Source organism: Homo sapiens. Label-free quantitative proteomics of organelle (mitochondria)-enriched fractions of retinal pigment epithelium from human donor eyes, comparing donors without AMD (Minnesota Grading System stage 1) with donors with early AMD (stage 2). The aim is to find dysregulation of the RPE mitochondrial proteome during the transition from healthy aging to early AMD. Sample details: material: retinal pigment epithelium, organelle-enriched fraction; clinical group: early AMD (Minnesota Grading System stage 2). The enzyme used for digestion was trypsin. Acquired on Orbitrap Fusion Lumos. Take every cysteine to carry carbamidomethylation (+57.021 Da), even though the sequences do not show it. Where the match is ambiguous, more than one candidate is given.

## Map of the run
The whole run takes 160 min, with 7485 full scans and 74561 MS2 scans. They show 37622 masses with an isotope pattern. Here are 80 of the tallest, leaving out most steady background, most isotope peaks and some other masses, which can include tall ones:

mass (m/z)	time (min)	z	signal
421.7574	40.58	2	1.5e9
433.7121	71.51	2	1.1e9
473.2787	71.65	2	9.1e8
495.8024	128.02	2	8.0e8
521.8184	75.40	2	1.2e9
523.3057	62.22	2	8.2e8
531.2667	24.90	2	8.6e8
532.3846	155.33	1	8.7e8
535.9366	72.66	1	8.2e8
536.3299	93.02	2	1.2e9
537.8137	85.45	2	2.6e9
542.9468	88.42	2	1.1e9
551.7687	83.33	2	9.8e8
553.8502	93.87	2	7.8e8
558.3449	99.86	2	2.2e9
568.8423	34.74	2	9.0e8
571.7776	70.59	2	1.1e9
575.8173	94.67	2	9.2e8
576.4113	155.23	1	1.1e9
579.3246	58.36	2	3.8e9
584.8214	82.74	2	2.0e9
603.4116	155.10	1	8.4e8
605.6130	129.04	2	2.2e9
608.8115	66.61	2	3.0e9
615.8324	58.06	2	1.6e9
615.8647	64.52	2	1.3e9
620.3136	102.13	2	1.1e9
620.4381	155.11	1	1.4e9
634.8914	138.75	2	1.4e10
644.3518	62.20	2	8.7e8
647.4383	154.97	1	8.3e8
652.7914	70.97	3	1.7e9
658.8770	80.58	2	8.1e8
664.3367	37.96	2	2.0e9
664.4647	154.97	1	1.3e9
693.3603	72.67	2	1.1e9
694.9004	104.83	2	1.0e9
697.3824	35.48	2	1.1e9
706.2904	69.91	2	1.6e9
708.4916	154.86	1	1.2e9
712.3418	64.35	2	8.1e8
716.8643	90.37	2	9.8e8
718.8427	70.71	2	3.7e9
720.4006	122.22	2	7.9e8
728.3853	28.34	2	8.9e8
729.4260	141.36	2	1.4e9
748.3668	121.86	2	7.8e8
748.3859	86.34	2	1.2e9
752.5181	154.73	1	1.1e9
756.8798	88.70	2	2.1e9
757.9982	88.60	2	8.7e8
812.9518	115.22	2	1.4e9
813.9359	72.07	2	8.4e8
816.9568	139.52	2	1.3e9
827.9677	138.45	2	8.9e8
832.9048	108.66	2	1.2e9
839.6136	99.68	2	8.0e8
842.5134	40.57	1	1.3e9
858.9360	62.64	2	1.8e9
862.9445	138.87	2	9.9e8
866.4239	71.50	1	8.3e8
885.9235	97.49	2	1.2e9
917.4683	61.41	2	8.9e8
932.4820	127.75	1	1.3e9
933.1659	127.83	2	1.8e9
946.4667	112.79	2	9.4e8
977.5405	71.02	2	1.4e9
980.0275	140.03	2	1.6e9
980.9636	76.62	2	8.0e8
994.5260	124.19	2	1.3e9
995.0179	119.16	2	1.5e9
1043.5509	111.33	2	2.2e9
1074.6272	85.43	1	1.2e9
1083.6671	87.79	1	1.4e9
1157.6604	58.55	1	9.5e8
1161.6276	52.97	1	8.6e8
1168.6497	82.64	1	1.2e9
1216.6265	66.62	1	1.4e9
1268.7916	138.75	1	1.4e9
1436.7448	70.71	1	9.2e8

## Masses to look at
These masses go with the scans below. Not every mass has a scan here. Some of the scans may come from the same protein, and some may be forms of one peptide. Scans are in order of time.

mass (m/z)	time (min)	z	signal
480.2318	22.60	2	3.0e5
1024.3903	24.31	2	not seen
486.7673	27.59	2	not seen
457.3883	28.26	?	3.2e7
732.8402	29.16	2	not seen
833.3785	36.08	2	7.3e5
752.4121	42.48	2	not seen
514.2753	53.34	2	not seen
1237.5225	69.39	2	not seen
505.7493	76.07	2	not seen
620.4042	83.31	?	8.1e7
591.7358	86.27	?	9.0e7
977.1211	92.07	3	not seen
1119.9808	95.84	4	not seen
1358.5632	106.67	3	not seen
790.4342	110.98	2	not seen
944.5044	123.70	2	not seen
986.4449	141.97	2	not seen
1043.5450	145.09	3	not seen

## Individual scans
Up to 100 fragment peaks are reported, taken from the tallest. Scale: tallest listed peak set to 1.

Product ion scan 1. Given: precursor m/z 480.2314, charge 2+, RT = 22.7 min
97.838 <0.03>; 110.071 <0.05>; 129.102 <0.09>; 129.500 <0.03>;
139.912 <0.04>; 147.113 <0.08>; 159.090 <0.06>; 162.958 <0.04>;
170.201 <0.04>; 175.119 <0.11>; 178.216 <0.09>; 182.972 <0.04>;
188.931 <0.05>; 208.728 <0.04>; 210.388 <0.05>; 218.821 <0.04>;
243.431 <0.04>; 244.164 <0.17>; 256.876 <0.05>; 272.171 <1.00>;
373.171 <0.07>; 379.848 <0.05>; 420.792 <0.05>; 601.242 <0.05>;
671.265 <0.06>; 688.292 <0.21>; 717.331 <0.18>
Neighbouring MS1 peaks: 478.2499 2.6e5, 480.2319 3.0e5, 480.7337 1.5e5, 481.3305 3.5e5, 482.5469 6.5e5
Interpretation: unassigned

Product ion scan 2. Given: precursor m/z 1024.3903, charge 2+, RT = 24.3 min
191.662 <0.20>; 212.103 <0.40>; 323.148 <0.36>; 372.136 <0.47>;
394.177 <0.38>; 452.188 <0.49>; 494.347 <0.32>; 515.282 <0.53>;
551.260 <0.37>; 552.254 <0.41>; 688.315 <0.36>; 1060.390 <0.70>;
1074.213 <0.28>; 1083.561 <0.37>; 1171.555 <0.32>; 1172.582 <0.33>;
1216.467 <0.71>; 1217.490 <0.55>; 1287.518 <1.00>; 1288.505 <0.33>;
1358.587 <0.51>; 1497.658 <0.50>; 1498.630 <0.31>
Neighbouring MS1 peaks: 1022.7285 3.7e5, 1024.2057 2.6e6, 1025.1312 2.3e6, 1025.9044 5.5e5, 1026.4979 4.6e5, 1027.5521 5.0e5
Interpretation: PNCSCAAAGVSCTCASSCK
P(correct): 90%
Protein: Metallothionein-1G (MT1G, P13640)
Labelled peaks:
m/z 394.177: y3
m/z 552.254: y5
m/z 1060.390: y9
m/z 1216.467: y11
m/z 1287.518: y12
m/z 212.103: b2
m/z 372.136: b3

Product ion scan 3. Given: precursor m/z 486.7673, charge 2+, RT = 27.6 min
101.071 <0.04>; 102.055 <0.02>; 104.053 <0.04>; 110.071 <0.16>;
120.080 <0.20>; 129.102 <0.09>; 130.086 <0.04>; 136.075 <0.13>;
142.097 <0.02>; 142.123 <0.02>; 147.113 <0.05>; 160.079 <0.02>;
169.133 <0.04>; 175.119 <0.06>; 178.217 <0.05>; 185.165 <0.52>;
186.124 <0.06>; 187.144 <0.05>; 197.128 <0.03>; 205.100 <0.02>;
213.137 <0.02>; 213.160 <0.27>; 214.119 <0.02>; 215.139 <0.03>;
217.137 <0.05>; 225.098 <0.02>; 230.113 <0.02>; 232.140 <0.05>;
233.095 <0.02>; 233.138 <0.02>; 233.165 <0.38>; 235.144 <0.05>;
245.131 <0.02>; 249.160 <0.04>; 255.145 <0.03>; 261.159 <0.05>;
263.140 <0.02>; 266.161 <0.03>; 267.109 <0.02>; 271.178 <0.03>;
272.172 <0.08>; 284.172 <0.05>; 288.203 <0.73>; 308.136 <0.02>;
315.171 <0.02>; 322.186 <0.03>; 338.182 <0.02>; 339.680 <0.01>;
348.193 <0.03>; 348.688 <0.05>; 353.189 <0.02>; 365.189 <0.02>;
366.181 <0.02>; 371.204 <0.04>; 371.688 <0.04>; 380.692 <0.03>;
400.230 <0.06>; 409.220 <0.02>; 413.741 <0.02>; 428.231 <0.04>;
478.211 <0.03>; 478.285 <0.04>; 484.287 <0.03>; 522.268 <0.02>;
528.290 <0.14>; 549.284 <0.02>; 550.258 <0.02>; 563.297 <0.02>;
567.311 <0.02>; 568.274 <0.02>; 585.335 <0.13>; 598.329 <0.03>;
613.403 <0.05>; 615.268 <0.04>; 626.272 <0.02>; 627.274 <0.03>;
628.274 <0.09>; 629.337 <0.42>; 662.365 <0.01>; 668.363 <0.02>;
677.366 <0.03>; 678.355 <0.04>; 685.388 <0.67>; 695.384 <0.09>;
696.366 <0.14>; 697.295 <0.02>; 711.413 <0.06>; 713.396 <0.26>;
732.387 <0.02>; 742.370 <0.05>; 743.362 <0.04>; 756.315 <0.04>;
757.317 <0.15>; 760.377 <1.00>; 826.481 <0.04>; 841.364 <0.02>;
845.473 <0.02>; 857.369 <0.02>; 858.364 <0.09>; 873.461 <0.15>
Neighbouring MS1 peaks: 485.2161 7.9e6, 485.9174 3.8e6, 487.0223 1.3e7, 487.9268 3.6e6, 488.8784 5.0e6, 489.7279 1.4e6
Interpretation: VLMTQQPR
P(correct): 99%
Protein: H/ACA ribonucleoprotein complex subunit 3 (NOP10, Q9NPE3)
Labelled peaks:
m/z 175.119: y1
m/z 272.172: y2
m/z 400.230: y3
m/z 528.290: y4
m/z 629.337: y5
m/z 315.171: y5²⁺
m/z 760.377: y6
m/z 380.692: y6²⁺
m/z 873.461: y7
m/z 213.160: b2
m/z 255.145: y2-NH3
m/z 742.370: y6-H2O
m/z 371.688: y6-H2O²⁺
m/z 428.231: y7-H2O²⁺
m/z 185.165: a2
m/z 101.071: imm Q
m/z 104.053: imm M

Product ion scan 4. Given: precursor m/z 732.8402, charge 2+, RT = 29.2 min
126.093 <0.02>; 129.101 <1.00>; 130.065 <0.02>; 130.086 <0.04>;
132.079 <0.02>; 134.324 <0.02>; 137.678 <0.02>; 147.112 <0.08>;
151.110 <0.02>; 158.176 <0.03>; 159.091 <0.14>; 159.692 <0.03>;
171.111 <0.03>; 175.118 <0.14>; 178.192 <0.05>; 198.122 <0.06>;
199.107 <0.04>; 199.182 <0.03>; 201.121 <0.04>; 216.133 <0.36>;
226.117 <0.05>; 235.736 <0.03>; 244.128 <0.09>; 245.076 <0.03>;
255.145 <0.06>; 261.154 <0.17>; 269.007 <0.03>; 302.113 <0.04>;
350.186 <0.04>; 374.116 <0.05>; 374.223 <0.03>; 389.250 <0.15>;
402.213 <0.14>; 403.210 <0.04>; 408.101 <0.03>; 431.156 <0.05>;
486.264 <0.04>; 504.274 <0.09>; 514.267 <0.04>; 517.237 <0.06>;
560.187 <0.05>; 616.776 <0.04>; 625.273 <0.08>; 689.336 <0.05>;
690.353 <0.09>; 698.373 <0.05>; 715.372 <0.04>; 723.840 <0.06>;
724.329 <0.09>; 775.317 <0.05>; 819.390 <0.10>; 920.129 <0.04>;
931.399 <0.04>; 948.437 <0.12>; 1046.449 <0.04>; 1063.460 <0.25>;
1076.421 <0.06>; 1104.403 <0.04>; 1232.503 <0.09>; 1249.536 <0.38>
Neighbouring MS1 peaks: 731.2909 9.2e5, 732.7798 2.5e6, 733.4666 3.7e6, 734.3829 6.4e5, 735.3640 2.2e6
Interpretation: SKWDEEWDKNK
P(correct): 99%
Protein: Clathrin interactor 1 (CLINT1, Q14677)
Labelled peaks:
m/z 147.112: y1
m/z 261.154: y2
m/z 389.250: y3
m/z 504.274: y4
m/z 690.353: y5
m/z 819.390: y6
m/z 948.437: y7
m/z 1063.460: y8
m/z 1249.536: y9
m/z 625.273: y9²⁺
m/z 216.133: b2
m/z 402.213: b3
m/z 517.237: b4
m/z 775.317: b6
m/z 1076.421: b8
m/z 129.101: y1-H2O
m/z 130.086: y1-NH3
m/z 244.128: y2-NH3
m/z 486.264: y4-H2O
m/z 931.399: y7-NH3
m/z 1046.449: y8-NH3
m/z 1232.503: y9-NH3
m/z 198.122: b2-H2O
m/z 199.107: b2-NH3
m/z 374.223: a3
m/z 723.840: parent-H2O²⁺
m/z 724.329: parent-NH3²⁺
m/z 245.076: DE internal
m/z 302.113: WD internal
m/z 374.116: DEE internal
m/z 431.156: WDE internal
m/z 159.091: imm W

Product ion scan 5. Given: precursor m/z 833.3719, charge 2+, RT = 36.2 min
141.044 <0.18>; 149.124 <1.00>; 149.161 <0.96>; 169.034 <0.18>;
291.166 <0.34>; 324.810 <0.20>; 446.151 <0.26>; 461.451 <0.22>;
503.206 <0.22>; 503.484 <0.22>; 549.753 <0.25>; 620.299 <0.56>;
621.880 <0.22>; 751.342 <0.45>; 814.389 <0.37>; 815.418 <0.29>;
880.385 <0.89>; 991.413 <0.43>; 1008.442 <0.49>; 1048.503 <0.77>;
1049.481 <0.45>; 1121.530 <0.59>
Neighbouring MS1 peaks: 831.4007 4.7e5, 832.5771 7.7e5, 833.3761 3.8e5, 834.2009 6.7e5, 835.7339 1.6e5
Interpretation: VSDNELQEMSNQGSK
P(correct): 90%
Protein: Clusterin (CLU, P10909)
Labelled peaks:
m/z 291.166: y3
m/z 620.299: y6
m/z 751.342: y7
m/z 880.385: y8
m/z 1008.442: y9
m/z 1121.530: y10
m/z 991.413: y9-NH3
m/z 446.151: SDNE internal

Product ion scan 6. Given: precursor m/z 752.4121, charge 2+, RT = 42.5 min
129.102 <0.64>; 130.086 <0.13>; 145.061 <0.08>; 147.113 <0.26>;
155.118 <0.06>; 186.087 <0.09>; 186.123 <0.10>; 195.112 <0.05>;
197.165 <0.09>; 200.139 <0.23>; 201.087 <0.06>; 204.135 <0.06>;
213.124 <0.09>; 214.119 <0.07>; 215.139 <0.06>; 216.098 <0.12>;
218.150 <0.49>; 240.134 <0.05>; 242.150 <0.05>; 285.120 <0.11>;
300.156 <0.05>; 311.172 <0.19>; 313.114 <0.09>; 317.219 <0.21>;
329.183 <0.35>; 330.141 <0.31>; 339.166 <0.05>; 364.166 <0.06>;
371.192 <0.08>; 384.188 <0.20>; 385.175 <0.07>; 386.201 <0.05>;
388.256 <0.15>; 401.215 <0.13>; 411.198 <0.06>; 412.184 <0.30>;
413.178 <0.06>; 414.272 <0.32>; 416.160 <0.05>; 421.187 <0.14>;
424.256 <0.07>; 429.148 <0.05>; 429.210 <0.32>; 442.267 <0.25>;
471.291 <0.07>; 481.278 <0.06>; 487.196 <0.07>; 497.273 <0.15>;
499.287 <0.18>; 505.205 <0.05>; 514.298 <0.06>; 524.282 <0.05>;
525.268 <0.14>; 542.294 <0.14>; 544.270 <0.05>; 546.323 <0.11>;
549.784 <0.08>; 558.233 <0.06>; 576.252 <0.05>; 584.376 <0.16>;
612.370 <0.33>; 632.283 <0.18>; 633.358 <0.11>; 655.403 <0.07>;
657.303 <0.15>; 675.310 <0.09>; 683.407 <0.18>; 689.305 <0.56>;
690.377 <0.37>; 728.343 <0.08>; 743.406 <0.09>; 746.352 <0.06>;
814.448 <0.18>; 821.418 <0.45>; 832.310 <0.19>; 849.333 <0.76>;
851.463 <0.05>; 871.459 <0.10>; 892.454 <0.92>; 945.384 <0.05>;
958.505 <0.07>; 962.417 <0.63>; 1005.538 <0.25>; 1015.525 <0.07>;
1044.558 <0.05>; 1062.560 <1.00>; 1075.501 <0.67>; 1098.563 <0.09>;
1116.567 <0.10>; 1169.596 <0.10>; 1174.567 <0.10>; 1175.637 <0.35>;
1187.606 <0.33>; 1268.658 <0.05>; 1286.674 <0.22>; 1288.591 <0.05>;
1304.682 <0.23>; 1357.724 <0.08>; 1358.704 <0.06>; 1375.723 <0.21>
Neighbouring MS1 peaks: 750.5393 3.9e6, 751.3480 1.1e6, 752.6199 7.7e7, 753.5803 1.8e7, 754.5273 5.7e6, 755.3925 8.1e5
Interpretation: KAEIGIAMGSGTAVAK
P(correct): 99%
Protein: Sarcoplasmic/endoplasmic reticulum calcium ATPase 2 (ATP2A2, P16615) (or a close relative)
Labelled peaks:
m/z 147.113: y1
m/z 218.150: y2
m/z 317.219: y3
m/z 388.256: y4
m/z 546.323: y6
m/z 633.358: y7
m/z 690.377: y8
m/z 821.418: y9
m/z 892.454: y10
m/z 1005.538: y11
m/z 1062.560: y12
m/z 1175.637: y13
m/z 1304.682: y14
m/z 1375.723: y15
m/z 200.139: b2
m/z 329.183: b3
m/z 442.267: b4
m/z 499.287: b5
m/z 612.370: b6
m/z 683.407: b7
m/z 814.448: b8
m/z 958.505: b10
m/z 1015.525: b11
m/z 1116.567: b12
m/z 1187.606: b13
m/z 1286.674: b14
m/z 1357.724: b15
m/z 129.102: y1-H2O
m/z 130.086: y1-NH3
m/z 471.291: y5-H2O
m/z 1044.558: y12-H2O
m/z 1358.704: y15-NH3
m/z 311.172: b3-H2O
m/z 424.256: b4-H2O
m/z 481.278: b5-H2O
m/z 1098.563: b12-H2O
m/z 549.784: b12-H2O²⁺
m/z 1169.596: b13-H2O
m/z 1268.658: b14-H2O
m/z 414.272: a4
m/z 584.376: a6
m/z 743.406: parent-H2O²⁺
m/z 201.087: AE internal
m/z 242.150: GIA internal
m/z 300.156: EIG internal
m/z 371.192: AEIG internal
Probably co-isolated: SGANVLICGPNGCGK/2 at m/z 752.35, with b2 145.061, y2 204.135, b3 216.098, b4 330.141, y3 364.166, y4 421.187, b5 429.210, b6 542.294, y6 632.283, y7 689.305, y8 849.333, y9 962.417, y10 1075.501, y11 1174.567

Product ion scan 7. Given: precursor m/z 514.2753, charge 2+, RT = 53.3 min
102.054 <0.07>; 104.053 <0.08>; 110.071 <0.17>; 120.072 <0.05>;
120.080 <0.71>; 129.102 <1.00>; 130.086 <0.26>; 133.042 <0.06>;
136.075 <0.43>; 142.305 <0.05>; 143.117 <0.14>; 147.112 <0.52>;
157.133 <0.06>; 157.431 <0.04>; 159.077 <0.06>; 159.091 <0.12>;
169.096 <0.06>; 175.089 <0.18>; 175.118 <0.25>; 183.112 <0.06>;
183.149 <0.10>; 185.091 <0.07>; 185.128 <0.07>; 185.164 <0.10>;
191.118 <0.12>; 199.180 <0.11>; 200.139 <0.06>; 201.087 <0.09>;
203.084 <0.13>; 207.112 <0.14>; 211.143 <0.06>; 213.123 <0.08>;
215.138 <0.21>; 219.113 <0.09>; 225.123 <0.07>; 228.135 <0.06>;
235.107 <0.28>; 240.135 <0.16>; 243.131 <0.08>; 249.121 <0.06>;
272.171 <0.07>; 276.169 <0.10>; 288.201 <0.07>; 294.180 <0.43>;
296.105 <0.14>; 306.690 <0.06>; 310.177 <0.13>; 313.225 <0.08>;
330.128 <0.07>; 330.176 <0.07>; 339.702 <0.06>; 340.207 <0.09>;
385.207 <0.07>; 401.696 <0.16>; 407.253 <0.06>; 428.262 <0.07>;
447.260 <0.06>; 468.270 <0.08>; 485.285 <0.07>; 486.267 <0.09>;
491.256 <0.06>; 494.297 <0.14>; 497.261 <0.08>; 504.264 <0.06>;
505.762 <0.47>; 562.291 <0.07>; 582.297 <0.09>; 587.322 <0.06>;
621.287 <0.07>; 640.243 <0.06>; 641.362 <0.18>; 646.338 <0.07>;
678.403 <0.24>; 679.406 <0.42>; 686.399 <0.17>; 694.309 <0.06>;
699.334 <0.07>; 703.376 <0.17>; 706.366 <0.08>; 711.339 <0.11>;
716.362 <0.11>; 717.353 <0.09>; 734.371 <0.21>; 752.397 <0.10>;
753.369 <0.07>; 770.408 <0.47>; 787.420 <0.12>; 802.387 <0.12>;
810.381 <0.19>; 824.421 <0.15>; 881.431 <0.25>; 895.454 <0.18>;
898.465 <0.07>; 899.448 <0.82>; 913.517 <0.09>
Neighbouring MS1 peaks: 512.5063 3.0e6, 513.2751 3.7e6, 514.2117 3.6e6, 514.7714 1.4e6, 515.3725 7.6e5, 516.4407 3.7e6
Interpretation: KEEFSLFK
P(correct): 99%
Protein: Metal transporter CNNM3 (CNNM3, Q8NE01)
Labelled peaks:
m/z 147.112: y1
m/z 294.180: y2
m/z 494.297: y4
m/z 641.362: y5
m/z 770.408: y6
m/z 899.448: y7
m/z 621.287: b5
m/z 734.371: b6
m/z 881.431: b7
m/z 129.102: y1-H2O
m/z 130.086: y1-NH3
m/z 276.169: y2-H2O
m/z 752.397: y6-H2O
m/z 240.135: b2-H2O
m/z 716.362: b6-H2O
m/z 505.762: parent-NH3²⁺
m/z 102.054: imm E
m/z 120.080: imm F

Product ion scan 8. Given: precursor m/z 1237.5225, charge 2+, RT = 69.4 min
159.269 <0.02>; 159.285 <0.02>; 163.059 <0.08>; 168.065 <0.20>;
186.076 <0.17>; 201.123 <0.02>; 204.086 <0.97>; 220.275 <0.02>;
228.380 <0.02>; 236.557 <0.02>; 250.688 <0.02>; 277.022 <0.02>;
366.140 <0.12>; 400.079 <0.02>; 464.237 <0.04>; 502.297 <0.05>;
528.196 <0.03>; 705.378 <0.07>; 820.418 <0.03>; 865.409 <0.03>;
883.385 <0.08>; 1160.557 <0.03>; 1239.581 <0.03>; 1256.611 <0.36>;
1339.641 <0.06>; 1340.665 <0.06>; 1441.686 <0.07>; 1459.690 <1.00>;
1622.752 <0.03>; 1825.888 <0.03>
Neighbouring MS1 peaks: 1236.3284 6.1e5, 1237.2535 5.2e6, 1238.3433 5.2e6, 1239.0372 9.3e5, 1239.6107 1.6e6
Interpretation: DIYTFDGALN(+1216.42)K picked at isotope +1
P(correct): 90%
Protein: Leukocyte surface antigen CD47 (CD47, Q08722)
Labelled peaks:
m/z 502.297: y5
m/z 883.385: b8
m/z 201.123: a2
m/z 168.065: HexNAc-2H2O
m/z 186.076: HexNAc-H2O
m/z 204.086: HexNAc
m/z 366.140: HexHexNAc
m/z 528.196: Hex2HexNAc
m/z 1256.611: Y0
m/z 1459.690: Y1

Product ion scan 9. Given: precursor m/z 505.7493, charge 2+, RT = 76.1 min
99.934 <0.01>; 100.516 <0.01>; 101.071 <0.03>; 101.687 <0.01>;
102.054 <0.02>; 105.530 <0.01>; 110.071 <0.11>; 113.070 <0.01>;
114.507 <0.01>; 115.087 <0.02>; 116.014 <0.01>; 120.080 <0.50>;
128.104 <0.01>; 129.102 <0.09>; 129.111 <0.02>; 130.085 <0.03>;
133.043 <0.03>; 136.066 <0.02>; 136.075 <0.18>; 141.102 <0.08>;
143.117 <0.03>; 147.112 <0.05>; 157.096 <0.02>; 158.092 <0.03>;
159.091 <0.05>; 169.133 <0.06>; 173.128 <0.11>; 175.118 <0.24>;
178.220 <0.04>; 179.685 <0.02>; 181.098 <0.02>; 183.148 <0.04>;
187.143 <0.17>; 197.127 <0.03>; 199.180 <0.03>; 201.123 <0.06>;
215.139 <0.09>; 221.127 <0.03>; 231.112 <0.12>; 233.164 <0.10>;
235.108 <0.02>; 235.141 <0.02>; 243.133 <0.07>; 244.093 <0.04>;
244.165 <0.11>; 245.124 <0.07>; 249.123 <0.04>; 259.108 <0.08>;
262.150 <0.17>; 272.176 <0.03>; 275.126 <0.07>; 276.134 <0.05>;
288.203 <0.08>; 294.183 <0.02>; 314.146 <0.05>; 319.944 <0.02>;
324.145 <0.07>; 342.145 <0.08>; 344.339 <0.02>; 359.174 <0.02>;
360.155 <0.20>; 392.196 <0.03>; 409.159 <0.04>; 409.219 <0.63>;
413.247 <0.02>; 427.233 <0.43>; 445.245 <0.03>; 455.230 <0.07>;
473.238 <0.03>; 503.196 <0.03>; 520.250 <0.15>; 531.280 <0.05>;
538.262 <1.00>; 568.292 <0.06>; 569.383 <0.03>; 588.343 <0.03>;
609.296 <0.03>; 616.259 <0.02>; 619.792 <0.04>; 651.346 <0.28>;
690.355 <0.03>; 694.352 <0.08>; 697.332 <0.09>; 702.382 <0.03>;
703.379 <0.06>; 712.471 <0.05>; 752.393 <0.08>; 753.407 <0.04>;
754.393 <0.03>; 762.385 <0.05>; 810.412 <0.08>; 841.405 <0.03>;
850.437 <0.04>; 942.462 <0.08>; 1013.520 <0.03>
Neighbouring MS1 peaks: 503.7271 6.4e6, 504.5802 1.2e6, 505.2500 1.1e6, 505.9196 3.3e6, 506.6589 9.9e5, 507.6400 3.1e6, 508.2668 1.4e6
Interpretation: (-18.01)-EFTLEFSR
P(correct): 75%
Competing matches: none of these [25%]
Protein: Sarcoplasmic/endoplasmic reticulum calcium ATPase 2 (ATP2A2, P16615) (or a close relative), if the peptide is right
Labelled peaks:
m/z 175.118: y1
m/z 262.150: y2
m/z 409.219: y3
m/z 538.262: y4
m/z 651.346: y5
m/z 752.393: y6
m/z 259.108: b2
m/z 360.155: b3
m/z 473.238: b4
m/z 158.092: y1-NH3
m/z 245.124: y2-NH3
m/z 392.196: y3-NH3
m/z 520.250: y4-H2O
m/z 342.145: b3-H2O
m/z 455.230: b4-H2O
m/z 231.112: a2
m/z 445.245: a4
m/z 187.143: TL-CO internal
m/z 197.127: TL-H2O internal
m/z 215.139: TL internal
m/z 221.127: FT-CO internal
m/z 235.108: FS internal
m/z 243.133: LE internal
m/z 249.123: FT internal
m/z 102.054: imm E
m/z 120.080: imm F

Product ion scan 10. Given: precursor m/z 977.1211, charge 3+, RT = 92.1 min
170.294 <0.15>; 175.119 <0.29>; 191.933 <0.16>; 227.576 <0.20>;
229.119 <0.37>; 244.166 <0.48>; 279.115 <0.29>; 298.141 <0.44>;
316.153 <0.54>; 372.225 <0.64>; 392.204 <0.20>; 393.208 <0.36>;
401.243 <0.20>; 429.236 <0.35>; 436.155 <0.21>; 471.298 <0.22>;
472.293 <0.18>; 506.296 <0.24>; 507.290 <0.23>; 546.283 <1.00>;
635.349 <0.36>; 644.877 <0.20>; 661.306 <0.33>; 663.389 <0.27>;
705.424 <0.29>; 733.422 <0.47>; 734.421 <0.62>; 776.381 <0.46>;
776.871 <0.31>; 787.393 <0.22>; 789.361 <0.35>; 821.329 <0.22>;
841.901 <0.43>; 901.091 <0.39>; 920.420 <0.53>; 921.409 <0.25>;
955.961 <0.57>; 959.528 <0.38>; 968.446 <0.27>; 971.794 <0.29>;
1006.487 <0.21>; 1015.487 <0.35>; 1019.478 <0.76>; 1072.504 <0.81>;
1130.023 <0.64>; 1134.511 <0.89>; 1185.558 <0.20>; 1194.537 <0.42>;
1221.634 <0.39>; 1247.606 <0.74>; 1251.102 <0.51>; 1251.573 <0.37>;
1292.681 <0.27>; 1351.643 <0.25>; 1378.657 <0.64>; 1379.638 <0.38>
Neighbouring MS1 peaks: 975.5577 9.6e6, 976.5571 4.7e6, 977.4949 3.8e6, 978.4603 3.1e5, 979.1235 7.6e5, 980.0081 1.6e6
Interpretation: IDSLLEN(+0.98)DRQQTHMLDVMQDHFSR
P(correct): 80%
Competing matches: IDSLLENDRQ(+0.98)QTHMLDVMQDHFSR [10%]; IDSLLENDRQQ(+0.98)THMLDVMQDHFSR [5%]
Positional isomers that this scan does not fully resolve.
Protein: Clusterin (CLU, P10909)
Labelled peaks for the leading candidate:
m/z 175.119: y1
m/z 546.283: y4
m/z 661.306: y5
m/z 789.361: y6
m/z 920.420: y7
m/z 1019.478: y8
m/z 1134.511: y9
m/z 1247.606: y10
m/z 1378.657: y11
m/z 1072.504: y17²⁺
m/z 1130.023: y18²⁺
m/z 1194.537: y19²⁺
m/z 1251.102: y20²⁺
m/z 901.091: y22³⁺
m/z 229.119: b2
m/z 316.153: b3
m/z 429.236: b4
m/z 1185.558: b10
m/z 776.381: b13²⁺
m/z 841.901: b14²⁺
m/z 955.961: b16²⁺
m/z 1006.487: y16-NH3²⁺
m/z 298.141: b3-H2O
m/z 401.243: a4

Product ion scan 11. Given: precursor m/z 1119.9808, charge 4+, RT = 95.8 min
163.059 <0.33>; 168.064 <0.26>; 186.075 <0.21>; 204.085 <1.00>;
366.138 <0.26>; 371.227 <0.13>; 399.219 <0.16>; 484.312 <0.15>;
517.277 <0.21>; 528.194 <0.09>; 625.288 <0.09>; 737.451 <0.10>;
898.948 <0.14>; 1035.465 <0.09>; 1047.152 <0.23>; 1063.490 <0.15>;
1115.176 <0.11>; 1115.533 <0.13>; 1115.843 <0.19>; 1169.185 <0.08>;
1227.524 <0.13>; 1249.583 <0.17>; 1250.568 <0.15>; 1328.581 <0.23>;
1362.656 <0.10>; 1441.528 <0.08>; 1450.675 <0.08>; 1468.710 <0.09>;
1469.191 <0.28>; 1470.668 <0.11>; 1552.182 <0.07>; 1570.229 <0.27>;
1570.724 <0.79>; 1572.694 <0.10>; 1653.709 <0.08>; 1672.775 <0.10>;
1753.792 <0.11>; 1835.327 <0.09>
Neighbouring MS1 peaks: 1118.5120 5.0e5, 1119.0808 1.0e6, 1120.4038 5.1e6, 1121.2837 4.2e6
Interpretation: LKELPGVCN(+1540.53)ETMMALWEECKPCLK
P(correct): 90%
Protein: Clusterin (CLU, P10909)
Labelled peaks:
m/z 517.277: y4
m/z 1063.490: y8
m/z 1249.583: y9
m/z 625.288: y9²⁺
m/z 1362.656: y10
m/z 371.227: b3
m/z 484.312: b4
m/z 737.451: b7
m/z 1250.568: b21-NH3²⁺
m/z 168.064: HexNAc-2H2O
m/z 186.075: HexNAc-H2O
m/z 204.085: HexNAc
m/z 366.138: HexHexNAc
m/z 528.194: Hex2HexNAc
m/z 1047.152: Y1³⁺
m/z 1468.710: Y0²⁺
m/z 1570.229: Y1²⁺
m/z 1570.724: Y1²⁺ iso1

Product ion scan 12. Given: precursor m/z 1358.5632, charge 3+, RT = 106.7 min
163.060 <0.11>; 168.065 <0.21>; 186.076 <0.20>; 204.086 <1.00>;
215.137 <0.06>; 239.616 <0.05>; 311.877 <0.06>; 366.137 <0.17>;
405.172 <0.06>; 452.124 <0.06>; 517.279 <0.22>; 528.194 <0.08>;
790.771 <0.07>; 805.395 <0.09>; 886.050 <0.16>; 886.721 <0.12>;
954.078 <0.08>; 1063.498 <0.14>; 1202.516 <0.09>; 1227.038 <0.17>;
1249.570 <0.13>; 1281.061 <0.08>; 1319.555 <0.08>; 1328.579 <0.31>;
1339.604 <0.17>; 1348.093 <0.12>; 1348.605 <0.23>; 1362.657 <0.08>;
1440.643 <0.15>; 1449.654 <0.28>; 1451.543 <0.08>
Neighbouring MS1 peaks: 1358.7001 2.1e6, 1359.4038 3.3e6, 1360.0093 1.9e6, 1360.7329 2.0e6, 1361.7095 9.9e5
Interpretation: ELPGVCN(+1378.48)ETMMALWEECKPCLK
P(correct): 90%
Protein: Clusterin (CLU, P10909)
Labelled peaks:
m/z 517.279: y4
m/z 805.395: y6
m/z 1063.498: y8
m/z 1249.570: y9
m/z 1362.657: y10
m/z 1227.038: y20²⁺
m/z 215.137: a2
m/z 168.065: HexNAc-2H2O
m/z 186.076: HexNAc-H2O
m/z 204.086: HexNAc
m/z 366.137: HexHexNAc
m/z 528.194: Hex2HexNAc
m/z 1348.093: Y0²⁺
m/z 1449.654: Y1²⁺
m/z 1348.605: Y0²⁺ iso1

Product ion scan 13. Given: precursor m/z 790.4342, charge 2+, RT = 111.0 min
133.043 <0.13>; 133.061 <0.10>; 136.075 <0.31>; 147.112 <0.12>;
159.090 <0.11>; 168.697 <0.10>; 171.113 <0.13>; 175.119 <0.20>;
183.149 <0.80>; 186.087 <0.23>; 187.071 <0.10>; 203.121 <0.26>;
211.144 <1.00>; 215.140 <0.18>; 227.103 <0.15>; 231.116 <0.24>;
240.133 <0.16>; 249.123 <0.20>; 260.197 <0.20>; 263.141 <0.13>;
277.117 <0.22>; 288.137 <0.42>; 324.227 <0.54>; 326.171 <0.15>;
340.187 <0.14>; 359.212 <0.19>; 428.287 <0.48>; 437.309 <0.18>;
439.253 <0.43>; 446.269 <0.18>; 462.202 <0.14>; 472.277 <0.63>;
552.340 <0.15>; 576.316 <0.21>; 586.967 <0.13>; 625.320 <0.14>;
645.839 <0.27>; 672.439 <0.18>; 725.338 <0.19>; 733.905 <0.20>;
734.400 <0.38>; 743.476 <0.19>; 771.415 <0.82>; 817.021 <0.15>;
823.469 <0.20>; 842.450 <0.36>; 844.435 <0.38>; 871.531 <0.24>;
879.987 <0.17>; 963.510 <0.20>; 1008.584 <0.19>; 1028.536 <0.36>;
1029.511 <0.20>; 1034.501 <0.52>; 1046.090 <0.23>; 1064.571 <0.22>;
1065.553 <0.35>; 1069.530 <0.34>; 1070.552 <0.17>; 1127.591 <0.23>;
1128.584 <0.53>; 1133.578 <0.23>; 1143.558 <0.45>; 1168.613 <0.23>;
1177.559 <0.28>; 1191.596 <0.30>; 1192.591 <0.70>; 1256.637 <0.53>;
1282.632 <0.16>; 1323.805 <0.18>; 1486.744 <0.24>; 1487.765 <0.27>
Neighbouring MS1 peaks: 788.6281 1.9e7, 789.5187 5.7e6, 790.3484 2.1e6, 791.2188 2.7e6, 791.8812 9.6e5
Interpretation: LPILDWAPHYNLK
P(correct): 99%
Protein: Anion exchange transporter (SLC26A7, Q8TE54)
Labelled peaks:
m/z 147.112: y1
m/z 260.197: y2
m/z 771.415: y6
m/z 842.450: y7
m/z 1028.536: y8
m/z 1143.558: y9
m/z 1256.637: y10
m/z 211.144: b2
m/z 324.227: b3
m/z 437.309: b4
m/z 552.340: b5
m/z 183.149: a2
m/z 439.253: PILD internal
m/z 136.075: imm Y
m/z 159.090: imm W

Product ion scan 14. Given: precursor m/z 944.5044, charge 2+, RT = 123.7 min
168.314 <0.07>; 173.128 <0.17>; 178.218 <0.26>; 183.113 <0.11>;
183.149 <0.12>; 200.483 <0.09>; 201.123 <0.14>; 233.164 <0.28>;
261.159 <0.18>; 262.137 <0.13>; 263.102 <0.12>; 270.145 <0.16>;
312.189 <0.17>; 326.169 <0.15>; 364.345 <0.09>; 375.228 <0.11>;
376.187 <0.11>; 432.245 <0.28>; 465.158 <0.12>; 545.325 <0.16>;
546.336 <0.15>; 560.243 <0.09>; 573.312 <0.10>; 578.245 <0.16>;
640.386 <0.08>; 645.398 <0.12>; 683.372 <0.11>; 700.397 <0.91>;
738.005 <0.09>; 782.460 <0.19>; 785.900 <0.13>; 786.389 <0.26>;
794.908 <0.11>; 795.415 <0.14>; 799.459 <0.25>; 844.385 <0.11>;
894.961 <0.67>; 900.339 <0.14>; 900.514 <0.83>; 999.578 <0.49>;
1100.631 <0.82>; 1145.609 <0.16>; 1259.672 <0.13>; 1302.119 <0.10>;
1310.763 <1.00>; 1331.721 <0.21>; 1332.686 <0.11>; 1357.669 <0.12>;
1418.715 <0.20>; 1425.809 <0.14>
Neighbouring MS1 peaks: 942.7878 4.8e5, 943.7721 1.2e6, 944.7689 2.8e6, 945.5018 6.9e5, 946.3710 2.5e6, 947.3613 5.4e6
Interpretation: LFDSDPITVTVPVEVSR(+14.02)
P(correct): 60%
Competing matches: LFDSDPITVTVPVE(+14.02)VSR [25%]; none of these [15%]
Positional isomers that this scan does not fully resolve.
Protein: Clusterin (CLU, P10909)
Labelled peaks for the leading candidate:
m/z 700.397: y6
m/z 799.459: y7
m/z 900.514: y8
m/z 999.578: y9
m/z 1100.631: y10
m/z 1310.763: y12
m/z 261.159: b2
m/z 376.187: b3
m/z 578.245: b5
m/z 683.372: y6-NH3
m/z 233.164: a2
m/z 173.128: TV-CO internal
m/z 183.113: TV-H2O internal
m/z 201.123: TV internal
m/z 263.102: FD internal
m/z 312.189: PIT internal
m/z 326.169: DPI internal
m/z 465.158: FDSD internal

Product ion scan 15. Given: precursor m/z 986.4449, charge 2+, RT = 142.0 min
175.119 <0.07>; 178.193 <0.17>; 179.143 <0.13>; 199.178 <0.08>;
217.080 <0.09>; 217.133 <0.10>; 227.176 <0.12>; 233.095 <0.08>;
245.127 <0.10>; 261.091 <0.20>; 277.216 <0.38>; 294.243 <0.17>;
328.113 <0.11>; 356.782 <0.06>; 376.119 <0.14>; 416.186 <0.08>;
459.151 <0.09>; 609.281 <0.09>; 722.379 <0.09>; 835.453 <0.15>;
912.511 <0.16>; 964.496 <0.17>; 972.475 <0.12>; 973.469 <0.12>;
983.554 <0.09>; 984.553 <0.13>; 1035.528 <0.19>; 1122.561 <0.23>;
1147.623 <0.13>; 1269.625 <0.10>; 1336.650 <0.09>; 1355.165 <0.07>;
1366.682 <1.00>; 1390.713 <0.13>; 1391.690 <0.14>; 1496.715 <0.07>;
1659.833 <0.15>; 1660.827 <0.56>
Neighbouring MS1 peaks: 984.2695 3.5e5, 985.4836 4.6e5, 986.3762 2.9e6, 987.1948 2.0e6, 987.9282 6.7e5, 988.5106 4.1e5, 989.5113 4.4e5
Interpretation: MEDTEPFSAELLSAMMR(+14.02)
P(correct): 35%
Competing matches: none of these [65%]
Protein: Guanine nucleotide-binding protein G(o) subunit alpha (GNAO1, P09471), if the peptide is right
Labelled peaks:
m/z 609.281: y5
m/z 722.379: y6
m/z 835.453: y7
m/z 964.496: y8
m/z 1035.528: y9
m/z 1122.561: y10
m/z 1269.625: y11
m/z 1366.682: y12
m/z 261.091: b2
m/z 376.119: b3
m/z 459.151: b4-H2O
m/z 233.095: a2
m/z 217.080: DT internal
m/z 217.133: PF-CO internal
m/z 227.176: LL internal
m/z 245.127: PF internal

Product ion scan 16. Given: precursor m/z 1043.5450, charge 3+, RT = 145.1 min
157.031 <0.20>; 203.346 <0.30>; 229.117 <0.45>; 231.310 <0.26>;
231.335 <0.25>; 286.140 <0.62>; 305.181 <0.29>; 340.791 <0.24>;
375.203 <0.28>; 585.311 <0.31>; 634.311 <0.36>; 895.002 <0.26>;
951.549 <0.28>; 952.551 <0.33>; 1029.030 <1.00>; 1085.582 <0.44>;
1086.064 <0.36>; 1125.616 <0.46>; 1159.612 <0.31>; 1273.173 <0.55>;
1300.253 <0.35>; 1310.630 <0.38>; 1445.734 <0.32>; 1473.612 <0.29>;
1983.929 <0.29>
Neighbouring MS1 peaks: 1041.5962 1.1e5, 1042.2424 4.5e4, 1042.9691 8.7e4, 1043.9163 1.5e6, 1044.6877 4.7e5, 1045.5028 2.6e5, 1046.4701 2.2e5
Interpretation: VEGLWNLFLPAVSGLSHVDYALIAEETGK
P(correct): 90%
Protein: Acyl-CoA dehydrogenase family member 11 (ACAD11, Q709F0)
Labelled peaks:
m/z 305.181: y3
m/z 634.311: y6
m/z 1445.734: y13
m/z 1029.030: y20²⁺
m/z 1085.582: y21²⁺
m/z 229.117: b2
m/z 286.140: b3
m/z 585.311: b5
m/z 375.203: NLF internal

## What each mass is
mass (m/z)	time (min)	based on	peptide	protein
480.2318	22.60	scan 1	unassigned	-
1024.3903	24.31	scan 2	PNCSCAAAGVSCTCASSCK	MT1G
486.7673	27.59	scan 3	VLMTQQPR	NOP10
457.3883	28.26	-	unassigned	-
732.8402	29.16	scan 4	SKWDEEWDKNK	CLINT1
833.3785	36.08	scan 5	VSDNELQEMSNQGSK	CLU
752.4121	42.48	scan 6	KAEIGIAMGSGTAVAK	ATP2A2 (or a close relative)
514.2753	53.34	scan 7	KEEFSLFK	CNNM3
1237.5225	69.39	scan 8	DIYTFDGALN(+1216.42)K picked at isotope +1	CD47
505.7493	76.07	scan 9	(-18.01)-EFTLEFSR (uncertain)	ATP2A2 (or a close relative), if the peptide is right
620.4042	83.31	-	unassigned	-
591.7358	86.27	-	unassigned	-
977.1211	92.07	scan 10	IDSLLEN(+0.98)DRQQTHMLDVMQDHFSR (site uncertain)	CLU
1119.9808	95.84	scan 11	LKELPGVCN(+1540.53)ETMMALWEECKPCLK	CLU
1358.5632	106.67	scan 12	ELPGVCN(+1378.48)ETMMALWEECKPCLK	CLU
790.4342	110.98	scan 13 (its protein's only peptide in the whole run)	LPILDWAPHYNLK	SLC26A7 (rests on one peptide)
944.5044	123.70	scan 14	LFDSDPITVTVPVEVSR(+14.02) (site uncertain)	CLU
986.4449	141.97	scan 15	MEDTEPFSAELLSAMMR(+14.02) (only a guess)	GNAO1, if the peptide is right
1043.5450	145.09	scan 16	VEGLWNLFLPAVSGLSHVDYALIAEETGK	ACAD11

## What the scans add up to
- Scans 5, 10, 11, 12 and 14: 5 peptides of Clusterin (CLU, P10909). These scans cover residues 26-40, 95-118, 159-182 and 409-425 of its 449 residues.